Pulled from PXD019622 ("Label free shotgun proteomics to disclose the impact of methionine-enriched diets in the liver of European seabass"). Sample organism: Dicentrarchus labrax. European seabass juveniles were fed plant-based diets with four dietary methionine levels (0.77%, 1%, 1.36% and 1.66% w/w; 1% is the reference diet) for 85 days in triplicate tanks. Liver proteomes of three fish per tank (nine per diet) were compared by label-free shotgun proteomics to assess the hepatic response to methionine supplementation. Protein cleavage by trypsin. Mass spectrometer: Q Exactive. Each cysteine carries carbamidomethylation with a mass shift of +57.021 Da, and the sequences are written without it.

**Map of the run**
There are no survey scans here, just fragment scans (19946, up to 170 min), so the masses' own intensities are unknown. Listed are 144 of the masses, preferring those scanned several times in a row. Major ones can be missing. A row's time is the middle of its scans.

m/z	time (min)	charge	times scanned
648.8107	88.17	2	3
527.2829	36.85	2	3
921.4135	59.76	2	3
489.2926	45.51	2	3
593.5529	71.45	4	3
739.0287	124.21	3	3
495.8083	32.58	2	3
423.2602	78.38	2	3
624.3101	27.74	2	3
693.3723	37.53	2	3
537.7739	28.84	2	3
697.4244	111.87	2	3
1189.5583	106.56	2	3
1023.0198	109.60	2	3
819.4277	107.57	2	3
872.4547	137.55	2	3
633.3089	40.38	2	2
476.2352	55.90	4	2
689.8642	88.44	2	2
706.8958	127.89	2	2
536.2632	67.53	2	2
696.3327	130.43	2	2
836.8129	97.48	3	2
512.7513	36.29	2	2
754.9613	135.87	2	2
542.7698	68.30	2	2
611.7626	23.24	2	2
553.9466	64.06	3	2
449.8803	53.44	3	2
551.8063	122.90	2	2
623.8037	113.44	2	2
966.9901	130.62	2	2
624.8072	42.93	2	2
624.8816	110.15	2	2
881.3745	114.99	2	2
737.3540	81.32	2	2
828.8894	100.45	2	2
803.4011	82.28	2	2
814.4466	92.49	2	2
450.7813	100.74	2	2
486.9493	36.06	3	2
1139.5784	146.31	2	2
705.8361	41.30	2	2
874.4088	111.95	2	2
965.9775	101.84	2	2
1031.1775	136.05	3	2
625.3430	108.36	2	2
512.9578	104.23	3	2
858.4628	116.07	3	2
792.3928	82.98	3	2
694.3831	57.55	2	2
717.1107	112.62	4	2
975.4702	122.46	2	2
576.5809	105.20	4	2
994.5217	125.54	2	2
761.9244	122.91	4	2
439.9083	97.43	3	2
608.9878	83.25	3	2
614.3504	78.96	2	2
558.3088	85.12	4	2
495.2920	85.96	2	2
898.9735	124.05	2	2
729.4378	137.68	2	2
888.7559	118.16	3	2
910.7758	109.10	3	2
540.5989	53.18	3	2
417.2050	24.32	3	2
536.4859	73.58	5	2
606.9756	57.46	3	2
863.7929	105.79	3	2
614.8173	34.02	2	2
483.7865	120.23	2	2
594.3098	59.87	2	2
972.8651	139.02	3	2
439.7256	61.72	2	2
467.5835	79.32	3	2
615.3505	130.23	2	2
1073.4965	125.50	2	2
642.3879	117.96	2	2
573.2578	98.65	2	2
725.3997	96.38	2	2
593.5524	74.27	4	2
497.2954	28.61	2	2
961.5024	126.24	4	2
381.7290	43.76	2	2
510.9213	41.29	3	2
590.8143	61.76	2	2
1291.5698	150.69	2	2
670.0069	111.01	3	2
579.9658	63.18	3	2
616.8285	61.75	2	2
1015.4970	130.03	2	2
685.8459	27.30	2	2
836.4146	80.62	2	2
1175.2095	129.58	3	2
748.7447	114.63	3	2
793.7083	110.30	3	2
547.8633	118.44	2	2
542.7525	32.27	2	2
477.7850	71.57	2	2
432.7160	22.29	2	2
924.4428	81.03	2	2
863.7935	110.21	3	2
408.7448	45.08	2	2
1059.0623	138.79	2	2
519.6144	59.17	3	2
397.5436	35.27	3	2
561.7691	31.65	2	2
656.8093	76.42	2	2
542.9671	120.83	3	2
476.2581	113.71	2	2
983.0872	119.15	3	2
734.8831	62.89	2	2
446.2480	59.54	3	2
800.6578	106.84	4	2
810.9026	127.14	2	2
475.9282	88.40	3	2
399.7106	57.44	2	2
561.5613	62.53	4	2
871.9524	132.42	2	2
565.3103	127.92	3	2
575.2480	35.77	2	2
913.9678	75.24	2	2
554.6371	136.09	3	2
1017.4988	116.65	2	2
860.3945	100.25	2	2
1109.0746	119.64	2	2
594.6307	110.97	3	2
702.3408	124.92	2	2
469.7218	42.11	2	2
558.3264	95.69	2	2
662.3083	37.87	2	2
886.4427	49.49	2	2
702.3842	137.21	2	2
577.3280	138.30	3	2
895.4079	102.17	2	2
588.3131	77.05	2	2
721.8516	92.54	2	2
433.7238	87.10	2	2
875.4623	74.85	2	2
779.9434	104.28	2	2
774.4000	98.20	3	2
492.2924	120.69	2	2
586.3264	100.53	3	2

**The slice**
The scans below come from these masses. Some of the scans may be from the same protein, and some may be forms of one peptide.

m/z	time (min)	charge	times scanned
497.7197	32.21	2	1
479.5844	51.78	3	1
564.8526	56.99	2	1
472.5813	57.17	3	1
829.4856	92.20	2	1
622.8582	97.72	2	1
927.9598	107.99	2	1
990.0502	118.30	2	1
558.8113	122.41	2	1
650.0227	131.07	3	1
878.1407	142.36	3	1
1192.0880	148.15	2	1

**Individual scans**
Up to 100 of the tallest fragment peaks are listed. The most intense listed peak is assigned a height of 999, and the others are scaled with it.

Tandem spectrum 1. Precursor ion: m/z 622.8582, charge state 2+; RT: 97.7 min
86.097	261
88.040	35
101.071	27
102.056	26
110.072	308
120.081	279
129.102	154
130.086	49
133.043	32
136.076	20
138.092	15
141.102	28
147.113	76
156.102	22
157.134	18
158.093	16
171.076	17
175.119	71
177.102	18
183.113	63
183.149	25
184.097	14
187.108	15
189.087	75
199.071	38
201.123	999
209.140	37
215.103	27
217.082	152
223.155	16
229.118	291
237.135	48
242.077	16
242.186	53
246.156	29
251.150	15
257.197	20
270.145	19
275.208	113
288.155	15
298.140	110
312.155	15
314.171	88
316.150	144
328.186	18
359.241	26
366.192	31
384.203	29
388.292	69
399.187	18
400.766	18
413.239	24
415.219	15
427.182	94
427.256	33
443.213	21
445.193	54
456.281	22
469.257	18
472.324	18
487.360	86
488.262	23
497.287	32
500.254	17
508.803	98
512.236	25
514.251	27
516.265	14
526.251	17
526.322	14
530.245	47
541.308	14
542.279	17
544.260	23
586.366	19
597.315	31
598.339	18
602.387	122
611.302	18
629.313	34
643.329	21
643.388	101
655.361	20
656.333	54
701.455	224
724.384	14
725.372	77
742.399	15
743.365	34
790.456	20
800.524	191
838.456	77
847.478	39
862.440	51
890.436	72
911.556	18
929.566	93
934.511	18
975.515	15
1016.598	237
Peptide call: DLSEVVDVLKK - 0.99
Source protein: EGF-like domain-containing protein (LOC127374539, A0A8C4H5Z3)
Fragment matches: 86.10 [imm(L/I)], 88.04 [a1], 102.06 [imm(E)], 129.10 [y1-H2O], 130.09 [y1-NH3], 147.11 [y1], 187.11 [internal-VD-CO], 189.09 [internal-SE-CO], 199.07 [internal-SE-H2O], 201.12 [a2], 215.10 [internal-VD], 217.08 [internal-SE], 229.12 [b2], 242.19 [internal-LK], 257.20 [y2-H2O], 275.21 [y2], 288.16 [a3], 298.14 [b3-H2O], 314.17 [internal-VVD], 316.15 [b3], 328.19 [internal-EVV], 388.29 [y3], 400.77 [y7++], 413.24 [internal-VVDV], 415.22 [internal-SEVV], 427.18 [b4-H2O], 427.26 [internal-VDVL], 443.21 [internal-EVVD], 445.19 [b4], 456.28 [y8-H2O++], 487.36 [y4], 508.80 [y9++], 516.27 [a5], 526.25 [b5-H2O], 544.26 [b5], 602.39 [y5], 643.33 [b6], 701.46 [y6], 800.52 [y7], 911.56 [y8-H2O], 929.57 [y8], 1016.60 [y9]

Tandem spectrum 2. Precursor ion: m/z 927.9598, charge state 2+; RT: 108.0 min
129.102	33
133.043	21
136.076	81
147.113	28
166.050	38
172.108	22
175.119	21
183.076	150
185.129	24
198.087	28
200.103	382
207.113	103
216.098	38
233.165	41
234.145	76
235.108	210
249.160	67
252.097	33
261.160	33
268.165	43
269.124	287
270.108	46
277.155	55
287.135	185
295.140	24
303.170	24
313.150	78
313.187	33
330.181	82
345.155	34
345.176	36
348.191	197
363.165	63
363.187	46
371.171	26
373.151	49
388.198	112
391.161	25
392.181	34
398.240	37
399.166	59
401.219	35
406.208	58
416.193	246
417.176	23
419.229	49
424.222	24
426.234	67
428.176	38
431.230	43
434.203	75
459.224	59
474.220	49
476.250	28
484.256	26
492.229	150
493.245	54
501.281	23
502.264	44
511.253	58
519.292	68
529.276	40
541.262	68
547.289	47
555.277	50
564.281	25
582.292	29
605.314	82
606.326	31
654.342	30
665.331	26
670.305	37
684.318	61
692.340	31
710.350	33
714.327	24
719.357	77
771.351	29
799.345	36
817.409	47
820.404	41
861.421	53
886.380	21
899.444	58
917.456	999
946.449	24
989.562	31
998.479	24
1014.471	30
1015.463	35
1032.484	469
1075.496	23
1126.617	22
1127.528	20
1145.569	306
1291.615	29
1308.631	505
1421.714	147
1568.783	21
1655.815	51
Peptide call: AQSFIYIDPTNIEESK - 0.99
Source protein: Alpha-2-macroglobulin (LOC127362165, A0A8P4G730)
Fragment matches: 129.10 [y1-H2O], 136.08 [imm(Y)], 147.11 [y1], 172.11 [a2], 183.08 [b2-NH3], 198.09 [internal-QS-H2O], 200.10 [b2], 207.11 [internal-SF-CO], 216.10 [internal-QS], 233.17 [internal-FI-CO], 234.15 [y2], 235.11 [internal-SF], 249.16 [internal-IY-CO], 261.16 [internal-FI], 269.12 [b3-H2O], 270.11 [b3-NH3], 277.16 [internal-IY], 287.14 [b3], 295.14 [internal-PTN-H2O], 313.15 [internal-PTN], 330.18 [internal-SFI-H2O], 345.16 [internal-QSF-H2O], 345.18 [y3-H2O], 348.19 [internal-SFI], 363.17 [internal-QSF], 363.19 [y3], 392.18 [internal-YID], 406.21 [a4], 416.19 [b4-H2O], 417.18 [b4-NH3], 424.22 [internal-FIY], 426.23 [internal-PTNI], 428.18 [internal-DPTN], 434.20 [b4], 474.22 [y4-H2O], 476.25 [internal-QSFI], 492.23 [y4], 511.25 [internal-SFIY], 519.29 [a5], 529.28 [b5-H2O], 547.29 [b5], 555.28 [internal-PTNIE], 564.28 [y10-H2O++], 605.31 [y5], 684.32 [internal-PTNIEE], 692.34 [b6-H2O], 710.35 [b6], 719.36 [y6], 820.40 [y7], 899.44 [y8-H2O], 917.46 [y8], 1014.47 [y9-H2O], 1015.46 [y9-NH3], 1032.48 [y9], 1145.57 [y10], 1291.62 [y11-NH3], 1308.63 [y11], 1421.71 [y12], 1568.78 [y13], 1655.82 [y14]

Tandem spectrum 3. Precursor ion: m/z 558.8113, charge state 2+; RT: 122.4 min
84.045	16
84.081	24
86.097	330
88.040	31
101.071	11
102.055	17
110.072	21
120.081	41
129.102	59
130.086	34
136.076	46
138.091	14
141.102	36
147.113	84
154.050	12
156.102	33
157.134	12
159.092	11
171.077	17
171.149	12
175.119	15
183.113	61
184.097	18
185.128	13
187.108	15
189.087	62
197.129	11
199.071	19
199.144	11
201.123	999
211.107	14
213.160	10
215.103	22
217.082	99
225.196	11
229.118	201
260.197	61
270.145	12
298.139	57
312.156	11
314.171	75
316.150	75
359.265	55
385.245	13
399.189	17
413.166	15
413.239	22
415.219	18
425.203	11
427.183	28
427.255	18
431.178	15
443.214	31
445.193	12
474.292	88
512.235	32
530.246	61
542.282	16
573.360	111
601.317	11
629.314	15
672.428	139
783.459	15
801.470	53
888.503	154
Compared with scan 1, this peptide measures about 128.09 Da lighter. The peaks in common include that scan's b2, b3, b4 and y1. Moved by the same mass: that scan's y3 to 260.20 (y2 here), y4 to 359.27 (y3 here), y5 to 474.29 (y4 here), y6 to 573.36 (y5 here), y7 to 672.43 (y6 here).
Peptide call: DLSEVVDVLK - 0.99
Source protein: EGF-like domain-containing protein (LOC127374539, A0A8C4H5Z3)
Fragment matches: 84.05 [imm(E-H2O)], 84.08 [imm(K-NH3)], 86.10 [imm(L/I)], 88.04 [a1], 102.06 [imm(E)], 129.10 [y1-H2O], 130.09 [y1-NH3], 147.11 [y1], 171.15 [internal-VV-CO], 187.11 [internal-VD-CO], 189.09 [internal-SE-CO], 199.07 [internal-SE-H2O], 199.14 [internal-VV], 201.12 [a2], 211.11 [b2-H2O], 213.16 [internal-VL], 215.10 [internal-VD], 217.08 [internal-SE], 229.12 [b2], 260.20 [y2], 298.14 [b3-H2O], 314.17 [internal-VVD], 316.15 [b3], 359.27 [y3], 413.24 [internal-VVDV], 415.22 [internal-SEVV], 427.18 [b4-H2O], 427.26 [internal-VDVL], 443.21 [internal-EVVD], 445.19 [b4], 474.29 [y4], 573.36 [y5], 672.43 [y6], 783.46 [y7-H2O], 801.47 [y7], 888.50 [y8]

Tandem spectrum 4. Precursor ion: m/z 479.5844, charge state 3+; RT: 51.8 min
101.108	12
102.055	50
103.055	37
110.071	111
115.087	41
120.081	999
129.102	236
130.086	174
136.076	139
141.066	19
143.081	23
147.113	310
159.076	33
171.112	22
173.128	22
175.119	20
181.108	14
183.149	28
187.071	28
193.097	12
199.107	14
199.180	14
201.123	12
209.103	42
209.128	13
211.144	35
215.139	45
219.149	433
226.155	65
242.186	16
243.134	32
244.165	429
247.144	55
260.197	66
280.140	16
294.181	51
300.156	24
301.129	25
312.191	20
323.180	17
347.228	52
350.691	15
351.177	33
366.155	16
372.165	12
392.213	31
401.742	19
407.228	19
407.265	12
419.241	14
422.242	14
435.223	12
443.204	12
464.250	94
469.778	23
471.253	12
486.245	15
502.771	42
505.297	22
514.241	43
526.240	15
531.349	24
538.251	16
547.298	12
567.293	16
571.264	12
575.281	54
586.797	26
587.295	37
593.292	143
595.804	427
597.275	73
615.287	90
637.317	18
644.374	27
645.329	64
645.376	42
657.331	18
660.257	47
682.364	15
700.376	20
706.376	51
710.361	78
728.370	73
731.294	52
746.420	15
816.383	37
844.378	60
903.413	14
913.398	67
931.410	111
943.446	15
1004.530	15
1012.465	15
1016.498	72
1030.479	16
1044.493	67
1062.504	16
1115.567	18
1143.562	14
Peptide call: FVGESDRDALSLK - 0.99
Source protein: Heat shock protein 4b (hspa4b, A0A8C4DUU6)
Fragment matches: 101.11 [imm(K)], 102.06 [imm(E)], 120.08 [imm(F)], 129.10 [y1-H2O], 130.09 [y1-NH3], 147.11 [y1], 159.08 [internal-GE-CO], 173.13 [internal-LS-CO], 187.07 [internal-GE], 201.12 [internal-LS], 219.15 [a2], 242.19 [y2-H2O], 247.14 [b2], 260.20 [y2], 300.16 [internal-DAL], 347.23 [y3], 401.74 [y7++], 502.77 [y9++], 531.35 [y5], 567.29 [y10++], 586.80 [y11-H2O++], 587.30 [y11-NH3++], 595.80 [y11++], 1004.53 [y9], 1115.57 [y10-H2O]

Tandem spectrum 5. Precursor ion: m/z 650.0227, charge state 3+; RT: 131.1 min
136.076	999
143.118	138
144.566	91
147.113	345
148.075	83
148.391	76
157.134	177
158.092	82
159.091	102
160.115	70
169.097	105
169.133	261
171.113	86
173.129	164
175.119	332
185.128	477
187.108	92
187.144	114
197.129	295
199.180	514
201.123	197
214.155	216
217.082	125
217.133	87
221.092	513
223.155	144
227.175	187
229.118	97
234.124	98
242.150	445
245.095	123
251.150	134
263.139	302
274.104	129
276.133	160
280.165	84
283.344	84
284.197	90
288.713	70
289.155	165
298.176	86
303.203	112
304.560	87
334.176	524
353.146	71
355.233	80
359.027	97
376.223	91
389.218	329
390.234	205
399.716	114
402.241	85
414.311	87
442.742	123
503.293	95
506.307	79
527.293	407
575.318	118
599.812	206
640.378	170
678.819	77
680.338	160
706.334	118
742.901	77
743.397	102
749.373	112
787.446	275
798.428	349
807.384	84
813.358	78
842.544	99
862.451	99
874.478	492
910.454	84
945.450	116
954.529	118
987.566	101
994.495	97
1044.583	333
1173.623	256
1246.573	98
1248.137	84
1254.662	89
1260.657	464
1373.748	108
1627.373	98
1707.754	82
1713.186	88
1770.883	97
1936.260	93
Peptide call: YGLLQISEGLSFLHSGVK - 0.99
Source protein: SCY1 like pseudokinase 2 (scyl2, A0A8P4KAL4)
Fragment matches: 136.08 [imm(Y)], 147.11 [y1], 187.11 [y4-NH3++], 221.09 [b2], 274.10 [internal-SEG], 284.20 [internal-GLL], 303.20 [y3], 334.18 [b3], 355.23 [internal-LLQ], 390.23 [y4], 527.29 [y5], 575.32 [b5], 640.38 [y6], 787.45 [y7], 874.48 [y8], 987.57 [y9], 1044.58 [y10], 1173.62 [y11], 1260.66 [y12], 1373.75 [y13]

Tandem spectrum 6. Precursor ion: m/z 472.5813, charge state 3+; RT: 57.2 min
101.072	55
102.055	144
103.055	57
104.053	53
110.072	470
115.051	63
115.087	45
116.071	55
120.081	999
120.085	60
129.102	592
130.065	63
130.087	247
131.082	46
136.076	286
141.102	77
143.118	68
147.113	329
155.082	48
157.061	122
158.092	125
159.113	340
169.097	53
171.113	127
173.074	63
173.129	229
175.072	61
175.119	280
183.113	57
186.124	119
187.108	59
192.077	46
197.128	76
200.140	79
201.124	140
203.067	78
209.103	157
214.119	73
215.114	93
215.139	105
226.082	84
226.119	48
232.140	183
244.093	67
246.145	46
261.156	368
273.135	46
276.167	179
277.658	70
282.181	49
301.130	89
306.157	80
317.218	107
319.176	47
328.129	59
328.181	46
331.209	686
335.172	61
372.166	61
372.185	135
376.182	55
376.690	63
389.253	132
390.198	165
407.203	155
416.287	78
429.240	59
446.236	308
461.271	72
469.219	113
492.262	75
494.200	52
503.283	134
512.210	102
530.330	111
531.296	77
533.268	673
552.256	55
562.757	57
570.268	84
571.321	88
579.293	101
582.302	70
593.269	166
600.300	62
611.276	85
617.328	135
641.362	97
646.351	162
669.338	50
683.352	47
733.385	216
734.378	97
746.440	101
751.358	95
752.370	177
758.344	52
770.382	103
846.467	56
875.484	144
Peptide call: SDAHTVFQNVGLK - 0.99
Source protein: Alpha-2-macroglobulin (LOC127362165, A0A8P4G730)
Fragment matches: 101.07 [imm(Q)], 110.07 [imm(H)], 120.08 [imm(F)], 129.10 [y1-H2O], 130.09 [y1-NH3], 147.11 [y1], 159.11 [y3++], 175.07 [a2], 203.07 [b2], 317.22 [y3], 416.29 [y4], 494.20 [b5-H2O], 512.21 [b5], 530.33 [y5], 593.27 [b6-H2O], 611.28 [b6], 641.36 [y6-NH3], 758.34 [b7]

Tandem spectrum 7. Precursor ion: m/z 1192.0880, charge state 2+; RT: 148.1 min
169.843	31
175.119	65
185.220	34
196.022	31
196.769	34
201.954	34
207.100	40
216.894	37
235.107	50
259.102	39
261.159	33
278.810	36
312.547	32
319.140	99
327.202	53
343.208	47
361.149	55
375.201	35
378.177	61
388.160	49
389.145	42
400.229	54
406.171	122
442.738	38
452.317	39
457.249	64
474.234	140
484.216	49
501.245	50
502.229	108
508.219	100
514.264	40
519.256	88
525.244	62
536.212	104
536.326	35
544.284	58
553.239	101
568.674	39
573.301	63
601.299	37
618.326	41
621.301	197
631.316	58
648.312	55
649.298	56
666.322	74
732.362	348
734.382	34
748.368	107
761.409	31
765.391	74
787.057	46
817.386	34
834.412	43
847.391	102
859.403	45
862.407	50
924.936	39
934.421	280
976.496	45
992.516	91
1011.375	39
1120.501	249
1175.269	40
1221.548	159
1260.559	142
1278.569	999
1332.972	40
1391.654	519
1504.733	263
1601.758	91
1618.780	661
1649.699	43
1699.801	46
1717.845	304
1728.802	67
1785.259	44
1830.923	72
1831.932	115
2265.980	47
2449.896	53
Peptide call: FSGNFLVNLLGTWSDTSSGGPAR - 0.99
Source protein: a variant or close relative of Protein transport protein SEC61 subunit alpha (SEC61AL1, E6ZFV4)
Fragment matches: 175.12 [y1], 235.11 [b2], 259.10 [internal-SGN], 261.16 [internal-FL], 319.14 [internal-GNF], 327.20 [internal-LVN], 343.21 [y3], 375.20 [internal-NFL], 378.18 [a4], 388.16 [b4-H2O], 389.15 [b4-NH3], 400.23 [y4], 406.17 [b4], 457.25 [y5], 525.24 [a5], 536.21 [b5-NH3], 544.28 [y6], 553.24 [b5], 631.32 [y7], 648.31 [b6-H2O], 649.30 [b6-NH3], 666.32 [b6], 732.36 [y8], 748.37 [b7-NH3], 765.39 [b7], 847.39 [y9], 862.41 [b8-NH3], 934.42 [y10], 992.52 [b9], 1120.50 [y11], 1221.55 [y12], 1260.56 [y13-H2O], 1278.57 [y13], 1391.65 [y14], 1504.73 [y15], 1601.76 [y16-NH3], 1618.78 [y16], 1717.85 [y17], 1830.92 [y18], 1831.93 [y18 13C]

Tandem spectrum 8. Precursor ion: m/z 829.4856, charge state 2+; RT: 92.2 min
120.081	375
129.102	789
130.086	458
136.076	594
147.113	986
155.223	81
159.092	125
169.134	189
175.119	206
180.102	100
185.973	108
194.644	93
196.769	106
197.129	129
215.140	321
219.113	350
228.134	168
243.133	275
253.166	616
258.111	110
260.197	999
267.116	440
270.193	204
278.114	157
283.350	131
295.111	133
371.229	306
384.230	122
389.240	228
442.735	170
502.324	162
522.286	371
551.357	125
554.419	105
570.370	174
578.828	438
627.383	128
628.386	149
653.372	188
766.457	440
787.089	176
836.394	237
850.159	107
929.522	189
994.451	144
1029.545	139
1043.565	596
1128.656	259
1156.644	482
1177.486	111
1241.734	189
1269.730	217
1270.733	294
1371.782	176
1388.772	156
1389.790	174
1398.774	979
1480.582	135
Peptide call: LRPASQLYNIIEIK - 0.99
Source protein: Alpha-2-macroglobulin (LOC127362165, A0A8P4G730)
Fragment matches: 129.10 [y1-H2O], 130.09 [y1-NH3], 136.08 [imm(Y)], 147.11 [y1], 215.14 [internal-IE-CO], 228.13 [internal-NI], 243.13 [internal-IE], 253.17 [b2-NH3], 260.20 [y2], 270.19 [b2], 278.11 [internal-YN], 371.23 [y3-H2O], 389.24 [y3], 502.32 [y4], 522.29 [b9++], 578.83 [b10++], 653.37 [b6], 766.46 [b7], 929.52 [b8], 1043.57 [b9], 1128.66 [a10], 1156.64 [b10], 1241.73 [a11], 1269.73 [b11], 1270.73 [b11 13C], 1388.77 [y12], 1398.77 [b12]

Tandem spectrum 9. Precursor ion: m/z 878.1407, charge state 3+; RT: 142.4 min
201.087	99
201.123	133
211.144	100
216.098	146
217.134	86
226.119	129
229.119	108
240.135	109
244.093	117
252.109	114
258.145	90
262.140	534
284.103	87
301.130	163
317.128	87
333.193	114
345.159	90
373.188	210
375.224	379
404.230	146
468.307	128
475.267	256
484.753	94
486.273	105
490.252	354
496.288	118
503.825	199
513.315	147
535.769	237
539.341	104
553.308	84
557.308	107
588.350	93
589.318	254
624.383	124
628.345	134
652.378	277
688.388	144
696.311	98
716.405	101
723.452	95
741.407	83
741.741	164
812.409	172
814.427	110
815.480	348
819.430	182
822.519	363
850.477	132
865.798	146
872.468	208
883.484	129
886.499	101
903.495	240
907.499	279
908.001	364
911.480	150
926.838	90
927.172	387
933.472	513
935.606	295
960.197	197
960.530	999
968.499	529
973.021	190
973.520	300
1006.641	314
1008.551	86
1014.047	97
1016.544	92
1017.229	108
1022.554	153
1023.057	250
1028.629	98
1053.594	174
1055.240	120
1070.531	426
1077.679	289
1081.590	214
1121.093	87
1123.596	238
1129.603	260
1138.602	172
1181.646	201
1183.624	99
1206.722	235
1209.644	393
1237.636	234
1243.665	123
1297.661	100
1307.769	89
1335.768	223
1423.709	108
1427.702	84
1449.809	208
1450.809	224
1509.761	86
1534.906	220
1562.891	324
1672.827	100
Peptide call: VSAVRPLVLAAEENLHNMVVDLDK - 0.99
Source protein: MICOS complex subunit MIC60 (immt, A0A8C4DWH4)
Fragment matches: 201.09 [internal-AE], 201.12 [internal-DL-CO], 211.14 [internal-PL], 216.10 [internal-EN-CO], 229.12 [internal-DL], 240.14 [b3-H2O], 244.09 [internal-EN], 252.11 [internal-HN], 258.15 [b3], 262.14 [y2], 345.16 [internal-NMV], 375.22 [y3], 468.31 [b9++], 490.25 [y4], 496.29 [b5-NH3], 503.83 [b10++], 513.32 [b5], 535.77 [y9++], 539.34 [b11++], 589.32 [y5], 688.39 [y6], 716.41 [b14-H2O++], 723.45 [b7], 819.43 [y7], 822.52 [b8], 850.48 [b16++], 872.47 [parent-NH3+++], 907.50 [b17++], 908.00 [b17++ 13C], 933.47 [y8], 935.61 [b9], 973.02 [b18++], 973.52 [b18++ 13C], 1006.64 [b10], 1014.05 [b19-NH3++], 1022.55 [b19++], 1023.06 [b19++ 13C], 1070.53 [y9], 1077.68 [b11], 1121.09 [b21-NH3++], 1129.60 [b21++], 1138.60 [y20++], 1183.62 [y10], 1206.72 [b12], 1243.67 [b23++], 1297.66 [y11], 1307.77 [a13], 1335.77 [b13], 1449.81 [b14], 1450.81 [b14 13C], 1534.91 [a15], 1562.89 [b15]

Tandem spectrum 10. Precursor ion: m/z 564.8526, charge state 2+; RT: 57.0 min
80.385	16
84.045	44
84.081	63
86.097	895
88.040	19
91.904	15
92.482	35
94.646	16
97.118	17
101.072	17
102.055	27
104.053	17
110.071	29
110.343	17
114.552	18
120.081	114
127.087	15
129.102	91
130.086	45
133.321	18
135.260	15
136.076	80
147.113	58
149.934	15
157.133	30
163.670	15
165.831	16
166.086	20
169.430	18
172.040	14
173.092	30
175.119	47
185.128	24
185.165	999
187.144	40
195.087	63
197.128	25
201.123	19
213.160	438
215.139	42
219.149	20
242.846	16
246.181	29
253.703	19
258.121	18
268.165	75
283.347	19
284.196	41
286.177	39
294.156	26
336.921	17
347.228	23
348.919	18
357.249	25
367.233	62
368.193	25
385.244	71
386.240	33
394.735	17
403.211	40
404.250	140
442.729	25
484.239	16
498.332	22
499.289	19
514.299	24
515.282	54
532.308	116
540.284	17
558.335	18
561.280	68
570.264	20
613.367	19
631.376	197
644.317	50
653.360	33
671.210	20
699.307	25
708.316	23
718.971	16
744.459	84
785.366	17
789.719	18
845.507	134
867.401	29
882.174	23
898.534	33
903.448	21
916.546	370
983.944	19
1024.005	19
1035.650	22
Peptide call: VIATLVQGTVK - 0.99
Source protein: Y-box binding protein 2 (A0A8P4GHT4)
Fragment matches: 84.05 [imm(Q-NH3)], 84.08 [imm(K-NH3)], 86.10 [imm(L/I)], 101.07 [imm(Q)], 129.10 [y1-H2O], 130.09 [y1-NH3], 147.11 [y1], 157.13 [internal-IA-CO], 173.09 [internal-AT], 185.13 [internal-IA], 185.17 [a2], 187.14 [internal-TL-CO], 197.13 [internal-TL-H2O], 201.12 [internal-TV], 213.16 [b2], 215.14 [internal-TL], 246.18 [y2], 268.17 [internal-IAT-H2O], 284.20 [b3], 286.18 [internal-IAT], 347.23 [y3], 357.25 [a4], 367.23 [b4-H2O], 385.24 [b4], 386.24 [y4-H2O], 404.25 [y4], 498.33 [b5], 514.30 [y5-H2O], 515.28 [y5-NH3], 532.31 [y5], 613.37 [y6-H2O], 631.38 [y6], 744.46 [y7], 845.51 [y8], 898.53 [y9-H2O], 916.55 [y9]

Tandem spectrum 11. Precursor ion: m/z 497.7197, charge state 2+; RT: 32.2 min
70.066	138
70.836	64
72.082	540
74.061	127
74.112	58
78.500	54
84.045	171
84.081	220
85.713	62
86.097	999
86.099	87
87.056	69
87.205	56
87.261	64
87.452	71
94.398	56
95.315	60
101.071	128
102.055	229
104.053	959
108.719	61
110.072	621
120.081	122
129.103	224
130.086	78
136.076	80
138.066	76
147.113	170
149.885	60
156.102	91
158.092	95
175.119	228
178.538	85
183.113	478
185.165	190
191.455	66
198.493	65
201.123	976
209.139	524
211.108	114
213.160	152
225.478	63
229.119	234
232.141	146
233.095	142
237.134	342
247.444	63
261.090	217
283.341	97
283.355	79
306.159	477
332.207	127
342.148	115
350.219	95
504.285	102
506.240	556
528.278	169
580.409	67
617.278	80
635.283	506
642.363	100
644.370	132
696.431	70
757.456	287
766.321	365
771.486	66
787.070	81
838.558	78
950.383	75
Peptide call: EVMEAEMR - 0.99
Source protein: MICOS complex subunit MIC60 (immt, A0A8C4DWH4)
Fragment matches: 72.08 [imm(V)], 84.05 [imm(E-H2O)], 102.06 [a1], 104.05 [imm(M)], 158.09 [y1-NH3], 175.12 [y1], 201.12 [a2], 211.11 [b2-H2O], 229.12 [b2], 306.16 [y2], 342.15 [b3-H2O], 506.24 [y4], 617.28 [y5-H2O], 635.28 [y5], 766.32 [y6]

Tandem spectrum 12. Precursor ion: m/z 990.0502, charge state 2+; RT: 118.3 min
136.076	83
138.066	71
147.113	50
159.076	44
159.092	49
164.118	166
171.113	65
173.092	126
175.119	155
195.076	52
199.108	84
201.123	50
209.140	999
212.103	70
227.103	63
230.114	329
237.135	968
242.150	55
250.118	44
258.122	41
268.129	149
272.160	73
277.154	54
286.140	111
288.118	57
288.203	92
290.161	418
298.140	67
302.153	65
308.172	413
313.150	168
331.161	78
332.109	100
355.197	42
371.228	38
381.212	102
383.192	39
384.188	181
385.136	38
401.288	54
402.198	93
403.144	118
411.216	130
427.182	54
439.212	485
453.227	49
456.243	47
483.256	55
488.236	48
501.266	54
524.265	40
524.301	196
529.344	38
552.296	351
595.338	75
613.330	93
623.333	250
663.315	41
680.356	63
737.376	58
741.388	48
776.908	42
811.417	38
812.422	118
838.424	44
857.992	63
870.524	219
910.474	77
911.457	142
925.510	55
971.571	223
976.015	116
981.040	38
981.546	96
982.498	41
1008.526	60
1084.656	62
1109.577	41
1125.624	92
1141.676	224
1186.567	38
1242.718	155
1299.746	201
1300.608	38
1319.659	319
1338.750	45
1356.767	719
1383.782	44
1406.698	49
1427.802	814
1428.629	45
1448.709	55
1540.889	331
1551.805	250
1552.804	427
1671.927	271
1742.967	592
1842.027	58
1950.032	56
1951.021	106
Peptide call: HVAMYHKAELEKKPGLK - 0.90
Source protein: C2H2-type domain-containing protein (si:dkeyp-84f3.5, A0A8C4F8N2)
Fragment matches: 136.08 [imm(Y)], 147.11 [y1], 209.14 [a2], 237.14 [b2], 290.16 [b3-H2O], 302.15 [internal-VAM], 308.17 [b3], 371.23 [internal-LEK], 411.22 [a4], 439.21 [b4], 981.04 [parent-H2O++], 1540.89 [y13], 1671.93 [y14], 1742.97 [y15], 1842.03 [y16]
Likely co-fragmented peptide: TQTAVASEDIPTSLPEAESLLAQHESIK (3+, m/z 989.17): 230.11 [b2], 331.16 [b3], 402.20 [b4], 501.27 [b5], 613.33 [y5], 741.39 [y6], 812.42 [y7], 925.51 [y8], 1125.62 [y10], 1551.81 [y14]

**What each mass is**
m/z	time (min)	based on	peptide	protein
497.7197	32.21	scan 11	EVMEAEMR	immt
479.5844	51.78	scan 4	FVGESDRDALSLK	hspa4b
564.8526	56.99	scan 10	VIATLVQGTVK	Y-box binding protein 2 (A0A8P4GHT4)
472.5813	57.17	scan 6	SDAHTVFQNVGLK	Alpha-2-macroglobulin (A0A8P4G730)
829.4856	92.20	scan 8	LRPASQLYNIIEIK	Alpha-2-macroglobulin (A0A8P4G730)
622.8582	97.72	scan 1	DLSEVVDVLKK	EGF-like domain-containing protein (A0A8C4H5Z3)
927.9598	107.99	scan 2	AQSFIYIDPTNIEESK	Alpha-2-macroglobulin (A0A8P4G730)
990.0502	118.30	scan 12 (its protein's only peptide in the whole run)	HVAMYHKAELEKKPGLK	si:dkeyp-84f3.5 (rests on one peptide)
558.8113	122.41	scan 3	DLSEVVDVLK	EGF-like domain-containing protein (A0A8C4H5Z3)
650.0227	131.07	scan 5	YGLLQISEGLSFLHSGVK	scyl2
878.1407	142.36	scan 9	VSAVRPLVLAAEENLHNMVVDLDK	immt
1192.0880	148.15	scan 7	FSGNFLVNLLGTWSDTSSGGPAR	a variant or close relative of SEC61AL1

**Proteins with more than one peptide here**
- Scans 1 and 3: 2 peptides of EGF-like domain-containing protein (LOC127374539, A0A8C4H5Z3). These scans cover residues 68-78 of its 540 residues.
- Scans 2, 6 and 8: 3 peptides of Alpha-2-macroglobulin (LOC127362165, A0A8P4G730). These scans cover residues 153-166, 670-682 and 1062-1077 of its 1460 residues.
- Scans 9 and 11: 2 peptides of MICOS complex subunit MIC60 (immt, A0A8C4DWH4). These scans cover residues 334-357 and 485-492 of its 768 residues.